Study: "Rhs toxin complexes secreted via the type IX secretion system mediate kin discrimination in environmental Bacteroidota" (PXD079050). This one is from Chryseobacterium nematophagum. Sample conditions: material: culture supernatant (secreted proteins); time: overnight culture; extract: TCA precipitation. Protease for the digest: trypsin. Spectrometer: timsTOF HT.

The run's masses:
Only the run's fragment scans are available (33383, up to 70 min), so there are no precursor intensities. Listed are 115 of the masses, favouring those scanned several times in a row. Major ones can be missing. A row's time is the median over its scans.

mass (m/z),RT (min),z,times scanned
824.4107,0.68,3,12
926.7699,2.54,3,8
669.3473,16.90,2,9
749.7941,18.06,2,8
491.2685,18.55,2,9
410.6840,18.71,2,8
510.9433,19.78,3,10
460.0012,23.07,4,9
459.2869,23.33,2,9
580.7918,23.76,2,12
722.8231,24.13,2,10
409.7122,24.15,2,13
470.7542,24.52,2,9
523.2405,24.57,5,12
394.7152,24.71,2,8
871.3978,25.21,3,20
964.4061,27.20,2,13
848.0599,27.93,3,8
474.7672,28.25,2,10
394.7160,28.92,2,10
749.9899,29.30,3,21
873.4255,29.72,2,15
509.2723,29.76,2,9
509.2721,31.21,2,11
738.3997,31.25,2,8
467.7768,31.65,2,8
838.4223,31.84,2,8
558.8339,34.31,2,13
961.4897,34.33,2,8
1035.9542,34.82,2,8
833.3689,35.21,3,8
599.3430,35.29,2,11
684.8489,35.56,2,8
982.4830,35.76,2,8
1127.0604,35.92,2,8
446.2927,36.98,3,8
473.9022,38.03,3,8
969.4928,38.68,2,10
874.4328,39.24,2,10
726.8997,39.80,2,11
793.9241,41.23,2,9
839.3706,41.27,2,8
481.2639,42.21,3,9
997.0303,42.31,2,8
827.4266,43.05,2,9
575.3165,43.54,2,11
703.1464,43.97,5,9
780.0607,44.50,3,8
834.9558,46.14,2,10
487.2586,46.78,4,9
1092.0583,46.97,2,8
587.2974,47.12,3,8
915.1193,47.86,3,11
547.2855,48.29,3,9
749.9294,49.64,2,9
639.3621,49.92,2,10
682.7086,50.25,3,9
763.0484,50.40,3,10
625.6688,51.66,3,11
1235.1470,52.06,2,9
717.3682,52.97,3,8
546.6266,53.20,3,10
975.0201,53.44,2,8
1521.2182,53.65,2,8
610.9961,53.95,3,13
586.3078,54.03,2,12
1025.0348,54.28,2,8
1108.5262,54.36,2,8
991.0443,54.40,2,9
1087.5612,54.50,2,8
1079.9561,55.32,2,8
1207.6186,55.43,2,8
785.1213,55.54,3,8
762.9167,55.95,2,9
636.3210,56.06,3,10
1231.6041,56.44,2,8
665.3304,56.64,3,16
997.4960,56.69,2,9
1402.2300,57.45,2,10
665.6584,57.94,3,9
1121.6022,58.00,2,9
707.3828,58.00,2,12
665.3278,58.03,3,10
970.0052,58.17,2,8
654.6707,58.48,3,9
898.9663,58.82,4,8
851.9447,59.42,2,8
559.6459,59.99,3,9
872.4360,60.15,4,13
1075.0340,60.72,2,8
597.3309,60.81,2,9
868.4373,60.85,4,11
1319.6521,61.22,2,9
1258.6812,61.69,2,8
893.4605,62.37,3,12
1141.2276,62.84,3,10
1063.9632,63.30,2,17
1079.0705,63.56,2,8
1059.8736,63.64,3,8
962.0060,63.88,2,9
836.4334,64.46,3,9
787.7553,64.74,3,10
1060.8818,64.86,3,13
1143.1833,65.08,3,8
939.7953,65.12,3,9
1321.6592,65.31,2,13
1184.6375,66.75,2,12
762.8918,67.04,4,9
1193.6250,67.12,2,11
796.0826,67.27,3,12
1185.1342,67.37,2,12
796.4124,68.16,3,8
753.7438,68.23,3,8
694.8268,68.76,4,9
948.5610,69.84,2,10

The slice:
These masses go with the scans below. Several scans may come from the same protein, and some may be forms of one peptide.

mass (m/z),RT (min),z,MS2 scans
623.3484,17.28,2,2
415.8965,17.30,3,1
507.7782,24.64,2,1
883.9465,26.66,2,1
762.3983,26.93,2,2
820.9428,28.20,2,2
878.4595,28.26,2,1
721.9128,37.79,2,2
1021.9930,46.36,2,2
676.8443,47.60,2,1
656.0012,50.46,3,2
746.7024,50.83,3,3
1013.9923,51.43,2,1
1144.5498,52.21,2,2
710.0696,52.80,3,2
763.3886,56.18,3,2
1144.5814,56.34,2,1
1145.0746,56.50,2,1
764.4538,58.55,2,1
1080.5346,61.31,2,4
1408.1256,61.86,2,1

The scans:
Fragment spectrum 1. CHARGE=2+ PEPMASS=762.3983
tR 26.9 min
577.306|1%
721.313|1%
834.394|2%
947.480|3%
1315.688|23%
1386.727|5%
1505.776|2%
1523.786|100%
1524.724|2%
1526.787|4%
Peak labels: 577.306 b6, 721.313 y6, 834.394 y7, 947.480 y8, 1315.688 y12, 1386.727 y13, 1523.786 precursor
Likeliest peptide: HAPTGIIIENSESR (confidence 90%)
From: Peptide chain release factor 2 (prfB, A0A3M7THS0)

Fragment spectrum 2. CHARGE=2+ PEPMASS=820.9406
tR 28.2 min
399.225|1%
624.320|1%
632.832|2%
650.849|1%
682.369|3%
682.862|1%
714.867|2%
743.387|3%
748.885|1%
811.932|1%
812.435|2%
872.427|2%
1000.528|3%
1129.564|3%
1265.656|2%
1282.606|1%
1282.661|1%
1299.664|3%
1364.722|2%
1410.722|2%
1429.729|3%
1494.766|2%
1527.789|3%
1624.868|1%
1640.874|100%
Peak labels: 399.225 b4, 624.320 b11-NH3++, 632.832 b11++, 682.369 b12++, 714.867 y12++, 743.387 y6, 811.932 precursor-H2O++, 812.435 precursor-NH3++, 872.427 y7, 1000.528 y8, 1129.564 y9, 1282.661 y11-NH3, 1299.664 y11, 1410.722 y12-H2O, 1494.766 b13, 1527.789 y13, 1640.874 precursor
Likeliest peptide: LVEGIEKETHQVMK (confidence 99%)
From: RidA family protein (D1631_01585, A0A3M7TCN2)

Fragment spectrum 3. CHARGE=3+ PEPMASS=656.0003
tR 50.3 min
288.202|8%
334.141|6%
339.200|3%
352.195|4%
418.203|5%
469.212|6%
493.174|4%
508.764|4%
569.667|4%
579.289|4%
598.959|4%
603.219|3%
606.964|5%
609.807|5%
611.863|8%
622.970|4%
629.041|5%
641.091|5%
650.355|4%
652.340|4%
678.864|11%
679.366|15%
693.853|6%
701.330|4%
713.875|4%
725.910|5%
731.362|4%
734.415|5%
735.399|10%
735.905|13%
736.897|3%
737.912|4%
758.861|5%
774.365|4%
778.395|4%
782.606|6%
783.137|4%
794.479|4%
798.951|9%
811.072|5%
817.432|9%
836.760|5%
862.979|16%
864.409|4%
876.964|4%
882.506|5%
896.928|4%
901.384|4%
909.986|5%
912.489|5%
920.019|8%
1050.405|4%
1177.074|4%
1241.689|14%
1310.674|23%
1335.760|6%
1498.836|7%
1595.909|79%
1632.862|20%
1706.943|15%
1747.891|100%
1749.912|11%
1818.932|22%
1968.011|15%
Peak labels: 288.202 y2, 334.141 b3, 609.807 b10-H2O++, 678.864 y11++, 679.366 y11++ isotope, 735.399 y12++, 735.905 y12++ isotope, 1241.689 y10, 1632.862 y13, 1747.891 y14, 1818.932 y15
Likeliest peptide: FADYIDLIEREPTDLR (confidence 90%)
From: Cupin-like domain-containing protein (D1631_03420, A0A3M7TFQ9)

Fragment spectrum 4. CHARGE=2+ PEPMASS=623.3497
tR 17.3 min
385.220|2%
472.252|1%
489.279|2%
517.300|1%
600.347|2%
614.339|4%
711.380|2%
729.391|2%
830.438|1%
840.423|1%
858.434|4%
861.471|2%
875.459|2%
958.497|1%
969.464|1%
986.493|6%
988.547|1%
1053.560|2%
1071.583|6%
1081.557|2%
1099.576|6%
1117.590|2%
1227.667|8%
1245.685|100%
Peak labels: 385.220 b3, 472.252 b4, 517.300 y4, 600.347 b5, 614.339 precursor-H2O++, 711.380 b6-H2O, 729.391 b6, 830.438 a7, 840.423 b7-H2O, 858.434 b7, 861.471 y7, 958.497 a8, 969.464 b8-NH3, 986.493 b8, 1071.583 a9, 1081.557 b9-H2O, 1099.576 b9, 1245.685 precursor
Likeliest peptide: RLDSKEEQLK (confidence 99%)
From: MvdD family ATP-grasp ribosomal peptide maturase (D1632_07820, A0A3M7L9R2)

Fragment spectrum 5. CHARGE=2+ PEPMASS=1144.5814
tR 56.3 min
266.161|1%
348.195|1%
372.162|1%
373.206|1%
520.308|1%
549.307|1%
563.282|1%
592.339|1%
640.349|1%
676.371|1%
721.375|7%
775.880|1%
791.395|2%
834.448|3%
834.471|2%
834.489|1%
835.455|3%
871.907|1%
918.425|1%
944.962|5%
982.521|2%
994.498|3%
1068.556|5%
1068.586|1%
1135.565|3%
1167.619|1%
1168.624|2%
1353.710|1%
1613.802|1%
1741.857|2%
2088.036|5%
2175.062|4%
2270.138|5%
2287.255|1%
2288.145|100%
Peak labels: 592.339 y5, 676.371 b6, 721.375 y6, 791.395 b7, 834.448 y7, 835.455 y7 isotope, 918.425 b9-NH3, 1068.556 y9, 1135.565 precursor-H2O++, 1167.619 y10, 1353.710 y11, 2088.036 y18, 2175.062 y19, 2288.145 precursor
Likeliest peptide: LSTVFQDGSWVSFLETSEKK (confidence 99%)
From: MvdD family ATP-grasp ribosomal peptide maturase (D1632_07820, A0A3M7L9R2)

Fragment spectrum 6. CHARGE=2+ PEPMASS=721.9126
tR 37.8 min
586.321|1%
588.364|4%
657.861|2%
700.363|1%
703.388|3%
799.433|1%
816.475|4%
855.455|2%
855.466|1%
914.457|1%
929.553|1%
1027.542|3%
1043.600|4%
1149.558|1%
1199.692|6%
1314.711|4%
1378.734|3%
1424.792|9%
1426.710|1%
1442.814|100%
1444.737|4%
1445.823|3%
Peak labels: 588.364 y4, 657.861 y11++, 703.388 y5, 799.433 y6-NH3, 816.475 y6, 855.455 b8, 929.553 y7, 1043.600 y8, 1199.692 y10, 1314.711 y11, 1442.814 precursor
Likeliest peptide: KDGVNLLDKWVR (confidence 99%)
From: MvdD family ATP-grasp ribosomal peptide maturase (D1632_07820, A0A3M7L9R2)

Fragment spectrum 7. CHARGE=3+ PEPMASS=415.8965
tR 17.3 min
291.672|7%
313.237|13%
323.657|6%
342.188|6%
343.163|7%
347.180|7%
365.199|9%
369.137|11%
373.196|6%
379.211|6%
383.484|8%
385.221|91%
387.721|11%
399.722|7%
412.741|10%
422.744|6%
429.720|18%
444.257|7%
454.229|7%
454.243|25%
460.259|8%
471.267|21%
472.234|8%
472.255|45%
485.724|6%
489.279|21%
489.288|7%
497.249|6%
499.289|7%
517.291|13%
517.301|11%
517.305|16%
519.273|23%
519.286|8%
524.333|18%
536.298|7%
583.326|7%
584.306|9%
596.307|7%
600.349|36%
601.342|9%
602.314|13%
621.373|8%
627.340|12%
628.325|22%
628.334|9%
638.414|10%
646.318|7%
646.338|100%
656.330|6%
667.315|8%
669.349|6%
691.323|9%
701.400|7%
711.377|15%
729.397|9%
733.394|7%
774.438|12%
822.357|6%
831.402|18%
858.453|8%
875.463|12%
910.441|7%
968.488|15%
Same neutral mass as scan 4, at another charge and at about the same time. Shared peaks include that scan's b3, b4, b5, b6 and y4.
Peak labels: 291.672 b5-H2O++, 365.199 b6++, 379.211 y6-NH3++, 385.221 b3, 387.721 y6++, 429.720 b7++, 444.257 a4, 454.243 b4-H2O, 472.255 b4, 499.289 y4-H2O, 517.301 y4, 536.298 y9-H2O++, 583.326 b5-NH3, 600.349 b5, 628.334 y5-H2O, 646.338 y5, 701.400 a6, 711.377 b6-H2O, 729.397 b6, 774.438 y6, 968.488 b8-H2O
Likeliest peptide: RLDSKEEQLK (confidence 99%)
From: MvdD family ATP-grasp ribosomal peptide maturase (D1632_07820, A0A3M7L9R2)

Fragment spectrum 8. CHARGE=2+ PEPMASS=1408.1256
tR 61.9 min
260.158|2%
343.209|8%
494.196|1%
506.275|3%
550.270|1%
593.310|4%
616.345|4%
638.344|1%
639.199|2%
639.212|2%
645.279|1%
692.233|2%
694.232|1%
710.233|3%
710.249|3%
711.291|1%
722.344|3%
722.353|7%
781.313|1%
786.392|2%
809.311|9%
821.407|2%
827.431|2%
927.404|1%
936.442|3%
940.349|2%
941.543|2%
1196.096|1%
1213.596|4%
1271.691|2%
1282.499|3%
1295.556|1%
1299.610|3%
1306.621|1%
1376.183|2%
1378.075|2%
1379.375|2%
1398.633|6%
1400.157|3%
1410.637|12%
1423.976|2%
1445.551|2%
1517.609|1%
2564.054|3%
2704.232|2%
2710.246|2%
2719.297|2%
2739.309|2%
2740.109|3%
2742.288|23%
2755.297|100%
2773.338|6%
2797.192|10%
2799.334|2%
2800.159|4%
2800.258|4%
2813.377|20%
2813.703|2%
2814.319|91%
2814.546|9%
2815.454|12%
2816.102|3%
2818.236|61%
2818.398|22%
Peak labels: 343.209 y3, 506.275 y4, 593.310 y5, 639.212 b5, 692.233 b6-H2O, 710.249 b6, 722.344 y6, 781.313 a7, 809.311 b7, 821.407 y7, 936.442 y8, 940.349 b8, 1282.499 b11, 1299.610 y11, 1445.551 b12
Likeliest peptide: NM(ox)DDFAVMNDIYASYLDVESYPAR (confidence 90%)
From: RidA family protein (D1631_01585, A0A3M7TCN2)

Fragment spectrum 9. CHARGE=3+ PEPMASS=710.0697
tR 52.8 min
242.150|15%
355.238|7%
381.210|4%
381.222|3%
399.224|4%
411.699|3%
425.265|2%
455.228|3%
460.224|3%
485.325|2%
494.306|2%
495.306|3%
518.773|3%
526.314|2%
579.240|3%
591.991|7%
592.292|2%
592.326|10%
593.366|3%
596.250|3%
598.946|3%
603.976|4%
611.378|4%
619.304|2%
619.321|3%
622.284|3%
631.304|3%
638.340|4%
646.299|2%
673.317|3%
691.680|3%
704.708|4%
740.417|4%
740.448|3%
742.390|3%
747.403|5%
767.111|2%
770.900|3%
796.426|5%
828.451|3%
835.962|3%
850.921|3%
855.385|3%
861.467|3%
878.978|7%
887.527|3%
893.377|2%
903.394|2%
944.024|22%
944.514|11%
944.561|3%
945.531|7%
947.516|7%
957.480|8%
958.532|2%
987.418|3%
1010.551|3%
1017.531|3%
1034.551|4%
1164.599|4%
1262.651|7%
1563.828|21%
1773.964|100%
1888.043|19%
Peak labels: 242.150 b2, 355.238 b3, 399.224 internal PITS, 591.991 y16+++, 592.326 y16+++ isotope, 611.378 internal PITSLV, 619.304 y5, 747.403 y6, 878.978 y16-NH3++, 944.024 y17++, 947.516 y8, 1017.531 y9-NH3, 1034.551 y9, 1262.651 y11, 1563.828 y14, 1773.964 y16
Likeliest peptide: IQIPITSLVESSLKEQQSK (confidence 90%)
From: DUF4403 family protein (D1632_16470, A0A3M7L7C2)

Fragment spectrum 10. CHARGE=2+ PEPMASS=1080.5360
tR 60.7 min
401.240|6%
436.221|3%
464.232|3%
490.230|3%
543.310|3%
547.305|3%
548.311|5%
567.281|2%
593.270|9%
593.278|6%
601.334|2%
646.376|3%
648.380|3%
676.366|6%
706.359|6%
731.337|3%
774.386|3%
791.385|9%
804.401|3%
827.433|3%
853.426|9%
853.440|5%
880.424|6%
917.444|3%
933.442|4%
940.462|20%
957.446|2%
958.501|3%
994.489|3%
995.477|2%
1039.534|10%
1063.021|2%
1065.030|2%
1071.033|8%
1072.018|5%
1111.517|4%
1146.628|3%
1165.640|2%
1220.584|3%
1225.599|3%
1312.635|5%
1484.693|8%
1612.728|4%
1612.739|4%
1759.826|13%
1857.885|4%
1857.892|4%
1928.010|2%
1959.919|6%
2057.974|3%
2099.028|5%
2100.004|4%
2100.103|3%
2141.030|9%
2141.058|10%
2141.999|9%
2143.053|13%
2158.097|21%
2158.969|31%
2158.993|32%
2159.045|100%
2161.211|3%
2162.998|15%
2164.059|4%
Against scan 5, this peptide measures about 128.09 Da lighter. Shared peaks include that scan's b6 and b7. Shifted by that mass: that scan's y6 to 593.278 (y5 here), y7 to 706.359 (y6 here), y9 to 940.462 (y8 here), y10 to 1039.534 (y9 here), y11 to 1225.599 (y10 here).
Peak labels: 401.240 b4, 464.232 y4, 490.230 internal VFQD, 548.311 b5, 593.278 y5, 676.366 b6, 706.359 y6, 791.385 b7, 853.426 y7, 880.424 y15++, 917.444 b9-H2O, 940.462 y8, 1039.534 y9, 1072.018 precursor-NH3++, 1220.584 b11, 1225.599 y10, 1312.635 y11, 1484.693 y13, 1612.739 y14, 1759.826 y15, 1959.919 y17
Likeliest peptide: LSTVFQDGSWVSFLETSEK (confidence 99%)
From: MvdD family ATP-grasp ribosomal peptide maturase (D1632_07820, A0A3M7L9R2)

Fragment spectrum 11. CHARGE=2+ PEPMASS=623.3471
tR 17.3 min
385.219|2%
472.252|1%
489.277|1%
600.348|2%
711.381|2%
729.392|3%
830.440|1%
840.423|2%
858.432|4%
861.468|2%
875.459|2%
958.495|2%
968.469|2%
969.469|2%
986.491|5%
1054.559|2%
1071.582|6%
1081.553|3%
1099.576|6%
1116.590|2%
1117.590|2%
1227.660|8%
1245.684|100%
Same precursor as scan 4 and at about the same time. Recurring here: that scan's b3, b4, b5, b6, b7, b8, b9 and y7.
Peak labels: 385.219 b3, 472.252 b4, 600.348 b5, 711.381 b6-H2O, 729.392 b6, 830.440 a7, 840.423 b7-H2O, 858.432 b7, 861.468 y7, 958.495 a8, 969.469 b8-NH3, 986.491 b8, 1071.582 a9, 1099.576 b9, 1245.684 precursor
Likeliest peptide: RLDSKEEQLK (confidence 99%)
From: MvdD family ATP-grasp ribosomal peptide maturase (D1632_07820, A0A3M7L9R2)

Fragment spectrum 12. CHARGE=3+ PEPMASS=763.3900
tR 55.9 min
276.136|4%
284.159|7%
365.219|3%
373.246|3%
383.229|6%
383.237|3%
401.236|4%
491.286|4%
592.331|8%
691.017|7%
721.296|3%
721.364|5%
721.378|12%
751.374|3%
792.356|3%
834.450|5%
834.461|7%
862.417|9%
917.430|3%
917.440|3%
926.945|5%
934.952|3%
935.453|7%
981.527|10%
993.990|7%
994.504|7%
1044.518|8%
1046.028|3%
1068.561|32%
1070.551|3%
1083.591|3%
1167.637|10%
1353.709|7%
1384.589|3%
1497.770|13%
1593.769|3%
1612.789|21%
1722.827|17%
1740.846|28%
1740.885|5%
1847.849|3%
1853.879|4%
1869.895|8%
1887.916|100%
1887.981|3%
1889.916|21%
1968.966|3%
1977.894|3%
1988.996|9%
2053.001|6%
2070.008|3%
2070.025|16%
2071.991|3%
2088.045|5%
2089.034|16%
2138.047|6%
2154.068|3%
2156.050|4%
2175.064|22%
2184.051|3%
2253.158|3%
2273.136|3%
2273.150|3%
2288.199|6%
Same neutral mass as scan 5, in a different charge state and at about the same time. Recurring here: scan 5's y5, y6, y7, y9, y10, y11, y18 and y19.
Peak labels: 276.136 internal FQ, 284.159 b3-H2O, 373.246 a4, 383.229 b4-H2O, 401.236 b4, 491.286 y4, 592.331 y5, 721.378 y6, 834.461 y7, 862.417 y15-NH3++, 917.440 b9-H2O, 935.453 b9, 981.527 y8, 993.990 y17++, 1044.518 y18++, 1068.561 y9, 1167.637 y10, 1353.709 y11, 1497.770 y13, 1612.789 y14, 1722.827 y15-H2O, 1740.846 y15, 1869.895 y16-H2O, 1887.916 y16, 1968.966 y17-H2O, 2070.025 y18-H2O, 2088.045 y18, 2175.064 y19
Likeliest peptide: LSTVFQDGSWVSFLETSEKK (confidence 99%)
From: MvdD family ATP-grasp ribosomal peptide maturase (D1632_07820, A0A3M7L9R2)

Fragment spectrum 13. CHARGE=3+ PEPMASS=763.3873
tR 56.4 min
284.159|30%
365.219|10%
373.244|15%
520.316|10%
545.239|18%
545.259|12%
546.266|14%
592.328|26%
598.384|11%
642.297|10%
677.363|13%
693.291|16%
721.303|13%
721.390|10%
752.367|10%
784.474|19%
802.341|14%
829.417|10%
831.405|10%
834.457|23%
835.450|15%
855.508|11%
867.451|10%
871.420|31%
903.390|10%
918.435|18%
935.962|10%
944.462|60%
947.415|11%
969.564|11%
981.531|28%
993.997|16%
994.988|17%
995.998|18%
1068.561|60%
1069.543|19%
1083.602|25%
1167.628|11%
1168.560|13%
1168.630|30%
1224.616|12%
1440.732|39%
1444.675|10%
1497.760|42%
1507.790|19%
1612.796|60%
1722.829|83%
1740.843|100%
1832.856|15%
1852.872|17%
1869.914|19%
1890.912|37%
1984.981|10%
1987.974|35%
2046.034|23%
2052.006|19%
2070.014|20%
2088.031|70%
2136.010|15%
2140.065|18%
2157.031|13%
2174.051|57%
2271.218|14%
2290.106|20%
Same precursor as scan 12. Recurring here: that scan's y8, y9, y10, y13, y14, y15, y17++ and y18.
Peak labels: 284.159 b3-H2O, 592.328 y5, 677.363 y11++, 834.457 y7, 944.462 y16++, 981.531 y8, 993.997 y17++, 1068.561 y9, 1167.628 y10, 1440.732 y12, 1497.760 y13, 1612.796 y14, 1722.829 y15-H2O, 1740.843 y15, 1869.914 y16-H2O, 2070.014 y18-H2O, 2088.031 y18, 2157.031 y19-H2O
Likeliest peptide: LSTVFQDGSWVSFLETSEKK (confidence 99%)
From: MvdD family ATP-grasp ribosomal peptide maturase (D1632_07820, A0A3M7L9R2)

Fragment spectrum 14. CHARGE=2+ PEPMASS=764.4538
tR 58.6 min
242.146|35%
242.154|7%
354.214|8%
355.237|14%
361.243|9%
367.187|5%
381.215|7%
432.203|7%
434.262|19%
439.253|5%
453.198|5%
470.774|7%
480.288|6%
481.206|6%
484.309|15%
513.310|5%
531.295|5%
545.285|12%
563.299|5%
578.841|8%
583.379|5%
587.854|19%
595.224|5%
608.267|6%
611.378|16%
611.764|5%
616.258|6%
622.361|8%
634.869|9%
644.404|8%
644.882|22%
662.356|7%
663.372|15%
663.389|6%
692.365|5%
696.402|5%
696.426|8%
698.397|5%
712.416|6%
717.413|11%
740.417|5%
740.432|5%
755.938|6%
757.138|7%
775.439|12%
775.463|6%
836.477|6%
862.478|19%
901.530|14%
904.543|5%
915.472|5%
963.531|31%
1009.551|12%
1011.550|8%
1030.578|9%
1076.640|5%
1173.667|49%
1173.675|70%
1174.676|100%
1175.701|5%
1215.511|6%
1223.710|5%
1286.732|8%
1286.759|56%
Relative to scan 9, the neutral mass is about 600.29 Da lighter. The peaks in common include that scan's b2 and b3. Shifted by that mass: that scan's y9 to 434.262 (y4 here), y14 to 963.531 (y9 here), y16 to 1173.675 (y11 here).
Peak labels: 242.146 b2, 355.237 b3, 434.262 y4, 545.285 y5-H2O, 563.299 y5, 611.378 internal PITSLV, 634.869 y12-H2O++, 755.938 precursor-NH3++, 775.463 y7, 862.478 y8, 963.531 y9, 1076.640 y10, 1173.675 y11, 1174.676 y11 isotope, 1286.759 y12
Likeliest peptide: IQIPITSLVESSLK (confidence 99%)
From: DUF4403 family protein (D1632_16470, A0A3M7L7C2)

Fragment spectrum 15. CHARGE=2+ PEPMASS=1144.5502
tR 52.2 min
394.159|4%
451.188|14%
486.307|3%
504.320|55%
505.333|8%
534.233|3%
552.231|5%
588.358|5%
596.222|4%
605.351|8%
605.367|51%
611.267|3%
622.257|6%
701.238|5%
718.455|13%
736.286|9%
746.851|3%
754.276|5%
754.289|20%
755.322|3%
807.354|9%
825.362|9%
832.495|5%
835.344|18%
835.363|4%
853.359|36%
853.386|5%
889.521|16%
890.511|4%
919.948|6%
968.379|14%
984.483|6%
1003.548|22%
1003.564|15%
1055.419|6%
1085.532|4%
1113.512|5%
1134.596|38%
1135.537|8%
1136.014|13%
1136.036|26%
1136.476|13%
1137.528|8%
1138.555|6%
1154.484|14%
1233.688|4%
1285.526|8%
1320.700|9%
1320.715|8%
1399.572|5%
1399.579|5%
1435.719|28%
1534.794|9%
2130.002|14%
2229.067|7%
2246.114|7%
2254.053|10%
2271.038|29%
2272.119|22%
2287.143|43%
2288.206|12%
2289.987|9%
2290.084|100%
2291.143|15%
Peak labels: 394.159 internal YET, 451.188 b4, 486.307 y4-H2O, 504.320 y4, 552.231 b5, 605.367 y5, 718.455 y6, 736.286 b7-H2O, 754.289 b7, 825.362 a8, 832.495 y7, 835.344 b8-H2O, 853.359 b8, 889.521 y8, 968.379 b9, 1003.564 y9, 1055.419 b10, 1134.596 y10, 1135.537 precursor-H2O++, 1136.036 precursor-NH3++, 1136.476 b11-H2O, 1154.484 b11, 1285.526 b12, 1320.700 y12, 1399.572 b13, 1435.719 y13, 1534.794 y14, 2130.002 y19
Likeliest peptide: SAYETSDVDSVMNGNITPFLK (confidence 99%)
From: Peptide chain release factor 2 (prfB, A0A3M7THS0)

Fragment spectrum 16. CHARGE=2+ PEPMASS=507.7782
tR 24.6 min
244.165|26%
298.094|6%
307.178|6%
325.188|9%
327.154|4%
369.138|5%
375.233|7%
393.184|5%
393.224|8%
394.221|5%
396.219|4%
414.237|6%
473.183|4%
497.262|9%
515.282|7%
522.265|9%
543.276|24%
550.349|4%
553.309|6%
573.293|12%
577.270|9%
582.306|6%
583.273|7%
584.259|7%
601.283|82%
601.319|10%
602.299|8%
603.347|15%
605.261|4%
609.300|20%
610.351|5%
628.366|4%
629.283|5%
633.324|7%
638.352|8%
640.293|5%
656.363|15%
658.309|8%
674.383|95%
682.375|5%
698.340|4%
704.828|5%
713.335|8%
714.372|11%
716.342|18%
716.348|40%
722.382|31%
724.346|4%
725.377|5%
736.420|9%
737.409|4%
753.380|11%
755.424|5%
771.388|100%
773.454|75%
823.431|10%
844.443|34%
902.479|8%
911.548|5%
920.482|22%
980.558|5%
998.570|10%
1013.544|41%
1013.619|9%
Peak labels: 244.165 y2, 414.237 b4, 515.282 a5, 543.276 b5, 601.319 y5, 628.366 a6, 638.352 b6-H2O, 656.363 b6, 698.340 y6-H2O, 716.348 y6, 753.380 b7-H2O, 771.388 b7, 844.443 y7
Likeliest peptide: GLKDELDPK (confidence 99%)
From: MvdD family ATP-grasp ribosomal peptide maturase (D1632_07820, A0A3M7L9R2)

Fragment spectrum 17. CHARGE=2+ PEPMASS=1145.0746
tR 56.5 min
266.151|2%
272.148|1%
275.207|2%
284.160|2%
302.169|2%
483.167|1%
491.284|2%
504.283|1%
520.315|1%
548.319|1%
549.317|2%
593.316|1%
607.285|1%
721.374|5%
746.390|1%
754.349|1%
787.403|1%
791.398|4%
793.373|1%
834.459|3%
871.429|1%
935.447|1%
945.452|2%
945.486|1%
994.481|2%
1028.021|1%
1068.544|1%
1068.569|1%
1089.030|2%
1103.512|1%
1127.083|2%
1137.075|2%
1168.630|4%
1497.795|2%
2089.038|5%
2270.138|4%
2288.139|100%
Peak labels: no ion series assigned
Likeliest peptide: none found

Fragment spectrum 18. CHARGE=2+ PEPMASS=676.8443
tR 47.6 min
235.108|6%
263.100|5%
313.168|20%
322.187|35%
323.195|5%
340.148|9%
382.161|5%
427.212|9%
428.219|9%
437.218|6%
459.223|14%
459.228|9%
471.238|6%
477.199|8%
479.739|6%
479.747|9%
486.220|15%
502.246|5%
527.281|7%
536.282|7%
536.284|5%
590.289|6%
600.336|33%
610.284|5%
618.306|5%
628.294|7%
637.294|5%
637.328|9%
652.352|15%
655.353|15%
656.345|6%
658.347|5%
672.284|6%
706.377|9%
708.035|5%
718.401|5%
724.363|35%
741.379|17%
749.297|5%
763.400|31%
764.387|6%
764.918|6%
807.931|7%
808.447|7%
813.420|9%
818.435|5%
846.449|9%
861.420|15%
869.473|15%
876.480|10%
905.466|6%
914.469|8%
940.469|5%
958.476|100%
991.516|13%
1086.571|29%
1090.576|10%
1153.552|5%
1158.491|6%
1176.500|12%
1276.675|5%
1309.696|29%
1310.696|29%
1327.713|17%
Peak labels: 235.108 a2, 263.100 b2, 477.199 b4, 590.289 b5, 600.336 y5, 763.400 y6, 876.480 y7, 991.516 y8, 1090.576 y9
Likeliest peptide: FDVDLYPLENK (confidence 99%)
From: MvdD family ATP-grasp ribosomal peptide maturase (D1632_07820, A0A3M7L9R2)

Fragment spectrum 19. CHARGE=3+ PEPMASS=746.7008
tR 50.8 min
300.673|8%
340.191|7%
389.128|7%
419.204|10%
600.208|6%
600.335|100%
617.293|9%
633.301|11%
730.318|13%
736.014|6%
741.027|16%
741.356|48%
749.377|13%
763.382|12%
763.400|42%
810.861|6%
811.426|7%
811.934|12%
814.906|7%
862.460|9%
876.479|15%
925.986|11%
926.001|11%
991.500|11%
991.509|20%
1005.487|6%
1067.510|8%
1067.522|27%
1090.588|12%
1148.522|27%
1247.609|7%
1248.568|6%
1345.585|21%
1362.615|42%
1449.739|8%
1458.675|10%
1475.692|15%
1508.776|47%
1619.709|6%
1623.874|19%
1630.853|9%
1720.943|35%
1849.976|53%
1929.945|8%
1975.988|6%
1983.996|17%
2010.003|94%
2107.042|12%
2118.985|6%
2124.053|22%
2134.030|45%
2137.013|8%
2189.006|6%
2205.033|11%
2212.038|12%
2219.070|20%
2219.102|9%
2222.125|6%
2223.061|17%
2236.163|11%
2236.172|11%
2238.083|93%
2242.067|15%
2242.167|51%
Compared with scan 18, the neutral mass is about 885.41 Da heavier. Shared peaks include that scan's y5, y6, y7, y8 and y9. Moved by the same mass: that scan's b2 to 1148.522 (b9 here), b4 to 1362.615 (b11 here), b5 to 1475.692 (b12 here).
Peak labels: 300.673 y5++, 389.128 b3, 419.204 internal RFD, 600.208 b5-NH3, 600.335 y5, 730.318 b6, 741.027 precursor-NH3+++, 763.400 y6, 810.861 b13-H2O++, 811.426 y13++, 811.934 y13++ isotope, 876.479 y7, 991.509 y8, 1005.487 y16++, 1090.588 y9, 1148.522 b9, 1345.585 b11-NH3, 1362.615 b11, 1458.675 b12-NH3, 1475.692 b12, 1508.776 y12, 1720.943 y14, 1849.976 y15, 2010.003 y16, 2107.042 y17-NH3, 2124.053 y17, 2238.083 precursor
Likeliest peptide: NNC(cam)EVIRFDVDLYPLENK (confidence 99%)
From: MvdD family ATP-grasp ribosomal peptide maturase (D1632_07820, A0A3M7L9R2)

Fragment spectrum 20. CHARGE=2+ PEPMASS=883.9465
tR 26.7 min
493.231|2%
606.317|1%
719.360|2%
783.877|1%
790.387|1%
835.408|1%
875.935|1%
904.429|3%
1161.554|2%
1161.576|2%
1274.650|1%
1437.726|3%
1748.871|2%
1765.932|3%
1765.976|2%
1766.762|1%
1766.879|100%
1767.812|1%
Peak labels: 493.231 b4, 606.317 b5, 719.360 y11++, 783.877 y12++, 790.387 y6, 904.429 y7, 1161.576 y9, 1274.650 y10, 1437.726 y11, 1766.879 precursor
Likeliest peptide: VTEYIEKNNC(cam)EVIR (confidence 90%)
From: MvdD family ATP-grasp ribosomal peptide maturase (D1632_07820, A0A3M7L9R2)

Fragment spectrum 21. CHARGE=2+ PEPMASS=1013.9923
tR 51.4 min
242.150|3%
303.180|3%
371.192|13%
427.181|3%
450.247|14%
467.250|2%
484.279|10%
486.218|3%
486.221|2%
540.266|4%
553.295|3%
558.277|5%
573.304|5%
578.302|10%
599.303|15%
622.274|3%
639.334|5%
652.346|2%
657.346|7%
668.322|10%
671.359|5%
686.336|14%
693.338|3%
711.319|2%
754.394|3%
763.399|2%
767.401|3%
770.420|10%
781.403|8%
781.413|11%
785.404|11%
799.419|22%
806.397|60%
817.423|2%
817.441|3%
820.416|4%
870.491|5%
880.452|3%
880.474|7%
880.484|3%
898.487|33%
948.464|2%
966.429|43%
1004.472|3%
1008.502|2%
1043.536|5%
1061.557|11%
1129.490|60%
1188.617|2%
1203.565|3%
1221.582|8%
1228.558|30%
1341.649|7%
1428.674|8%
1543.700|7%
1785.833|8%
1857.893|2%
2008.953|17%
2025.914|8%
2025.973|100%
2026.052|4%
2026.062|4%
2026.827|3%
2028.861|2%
Peak labels: 242.150 b2, 303.180 y2, 371.192 b3, 450.247 y3, 467.250 b4-NH3, 484.279 b4, 486.218 internal QELD, 578.302 y4, 599.303 b5, 668.322 b6-H2O, 686.336 b6, 781.413 b7-H2O, 799.419 b7, 806.397 y6, 870.491 a8, 880.474 b8-H2O, 898.487 b8, 966.429 y7, 1043.536 b9-H2O, 1061.557 b9, 1129.490 y8, 1203.565 b10-H2O, 1221.582 b10, 1228.558 y9, 1341.649 y10, 1428.674 y11, 1543.700 y12, 1785.833 y14
Likeliest peptide: LQELDSLVYC(cam)PMQFQR (confidence 99%)
From: MvdD family ATP-grasp ribosomal peptide maturase (D1632_07820, A0A3M7L9R2)

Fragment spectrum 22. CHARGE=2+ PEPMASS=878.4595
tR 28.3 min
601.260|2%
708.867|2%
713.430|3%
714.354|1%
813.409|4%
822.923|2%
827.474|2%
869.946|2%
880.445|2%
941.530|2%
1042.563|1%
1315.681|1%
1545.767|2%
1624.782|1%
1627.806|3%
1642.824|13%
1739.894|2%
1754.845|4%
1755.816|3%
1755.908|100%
Peak labels: 601.260 b5, 708.867 y12++, 713.430 y6, 714.354 b6, 813.409 y14-NH3++, 827.474 y7, 869.946 precursor-NH3++, 1042.563 y9, 1315.681 y11, 1545.767 y13, 1642.824 y14, 1755.908 precursor
Likeliest peptide: IPETC(cam)ITNNPEIARK (confidence 99%)
From: MvdD family ATP-grasp ribosomal peptide maturase (D1632_07820, A0A3M7L9R2)

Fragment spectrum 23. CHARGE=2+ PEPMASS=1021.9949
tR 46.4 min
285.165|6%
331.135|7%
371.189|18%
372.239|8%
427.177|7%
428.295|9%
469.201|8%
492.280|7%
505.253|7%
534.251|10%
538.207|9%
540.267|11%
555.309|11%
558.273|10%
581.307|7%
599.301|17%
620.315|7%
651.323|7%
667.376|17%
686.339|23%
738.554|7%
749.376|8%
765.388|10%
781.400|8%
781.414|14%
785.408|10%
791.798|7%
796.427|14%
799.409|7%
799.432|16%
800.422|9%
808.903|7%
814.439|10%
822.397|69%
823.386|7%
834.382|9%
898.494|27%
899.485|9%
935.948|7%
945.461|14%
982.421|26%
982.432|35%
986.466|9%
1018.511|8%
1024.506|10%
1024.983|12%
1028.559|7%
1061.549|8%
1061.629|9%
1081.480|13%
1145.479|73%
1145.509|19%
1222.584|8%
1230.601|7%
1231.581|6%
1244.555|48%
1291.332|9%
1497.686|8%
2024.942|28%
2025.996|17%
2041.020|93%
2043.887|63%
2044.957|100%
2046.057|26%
Compared with scan 21, the neutral mass is about 16.01 Da heavier. The peaks in common include scan 21's b3, b5, b6, b7, b8 and b9. Moved by the same mass: scan 21's y6 to 822.397, y7 to 982.421, y8 to 1145.479, y9 to 1244.555.
Peak labels: 285.165 y2-H2O, 371.189 b3, 599.301 b5, 686.339 b6, 781.414 b7-H2O, 799.409 b7, 822.397 y6, 898.494 b8, 982.421 y7, 1061.549 b9, 1081.480 y8-CH4SO, 1145.479 y8, 1244.555 y9
Likeliest peptide: LQELDSLVYC(cam)PM(ox)QFQR (confidence 90%)
From: MvdD family ATP-grasp ribosomal peptide maturase (D1632_07820, A0A3M7L9R2)

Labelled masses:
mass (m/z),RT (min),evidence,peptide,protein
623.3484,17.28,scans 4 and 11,RLDSKEEQLK,MvdD family ATP-grasp ribosomal peptide maturase (A0A3M7L9R2)
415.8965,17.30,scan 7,RLDSKEEQLK,MvdD family ATP-grasp ribosomal peptide maturase (A0A3M7L9R2)
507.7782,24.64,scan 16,GLKDELDPK,MvdD family ATP-grasp ribosomal peptide maturase (A0A3M7L9R2)
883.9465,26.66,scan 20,VTEYIEKNNC(cam)EVIR,MvdD family ATP-grasp ribosomal peptide maturase (A0A3M7L9R2)
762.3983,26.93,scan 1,HAPTGIIIENSESR,prfB
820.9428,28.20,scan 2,LVEGIEKETHQVMK,RidA family protein (A0A3M7TCN2)
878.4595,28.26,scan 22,IPETC(cam)ITNNPEIARK,MvdD family ATP-grasp ribosomal peptide maturase (A0A3M7L9R2)
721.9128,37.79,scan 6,KDGVNLLDKWVR,MvdD family ATP-grasp ribosomal peptide maturase (A0A3M7L9R2)
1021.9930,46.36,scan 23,LQELDSLVYC(cam)PM(ox)QFQR,MvdD family ATP-grasp ribosomal peptide maturase (A0A3M7L9R2)
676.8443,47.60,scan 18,FDVDLYPLENK,MvdD family ATP-grasp ribosomal peptide maturase (A0A3M7L9R2)
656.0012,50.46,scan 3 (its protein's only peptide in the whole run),FADYIDLIEREPTDLR,Cupin-like domain-containing protein (A0A3M7TFQ9) (rests on one peptide)
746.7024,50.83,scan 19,NNC(cam)EVIRFDVDLYPLENK,MvdD family ATP-grasp ribosomal peptide maturase (A0A3M7L9R2)
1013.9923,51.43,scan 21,LQELDSLVYC(cam)PMQFQR,MvdD family ATP-grasp ribosomal peptide maturase (A0A3M7L9R2)
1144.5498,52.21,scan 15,SAYETSDVDSVMNGNITPFLK,prfB
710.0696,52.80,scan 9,IQIPITSLVESSLKEQQSK,DUF4403 family protein (A0A3M7L7C2)
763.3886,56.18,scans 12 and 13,LSTVFQDGSWVSFLETSEKK,MvdD family ATP-grasp ribosomal peptide maturase (A0A3M7L9R2)
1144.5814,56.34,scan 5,LSTVFQDGSWVSFLETSEKK,MvdD family ATP-grasp ribosomal peptide maturase (A0A3M7L9R2)
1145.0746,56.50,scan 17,no label,-
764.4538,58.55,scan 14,IQIPITSLVESSLK,DUF4403 family protein (A0A3M7L7C2)
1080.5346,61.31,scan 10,LSTVFQDGSWVSFLETSEK,MvdD family ATP-grasp ribosomal peptide maturase (A0A3M7L9R2)
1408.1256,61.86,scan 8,NM(ox)DDFAVMNDIYASYLDVESYPAR,RidA family protein (A0A3M7TCN2)

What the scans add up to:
- Scans 1 and 15: 2 peptides of Peptide chain release factor 2 (prfB, A0A3M7THS0). These scans cover residues 259-272 and 333-353 of its 370 residues.
- Scans 2 and 8: 2 peptides of RidA family protein (D1631_01585, A0A3M7TCN2). These scans cover residues 42-55 and 80-103 of its 126 residues.
- Scans 4, 5, 6, 7, 10, 11, 12, 13, 16, 18, 19, 20, 21, 22 and 23: 10 peptides of MvdD family ATP-grasp ribosomal peptide maturase (D1632_07820, A0A3M7L9R2). These scans cover residues 19-63, 83-91, 124-133, 142-156, 193-208 and 244-255 of its 334 residues.
- Scans 9 and 14: 2 peptides of DUF4403 family protein (D1632_16470, A0A3M7L7C2). These scans cover residues 162-180 of its 455 residues.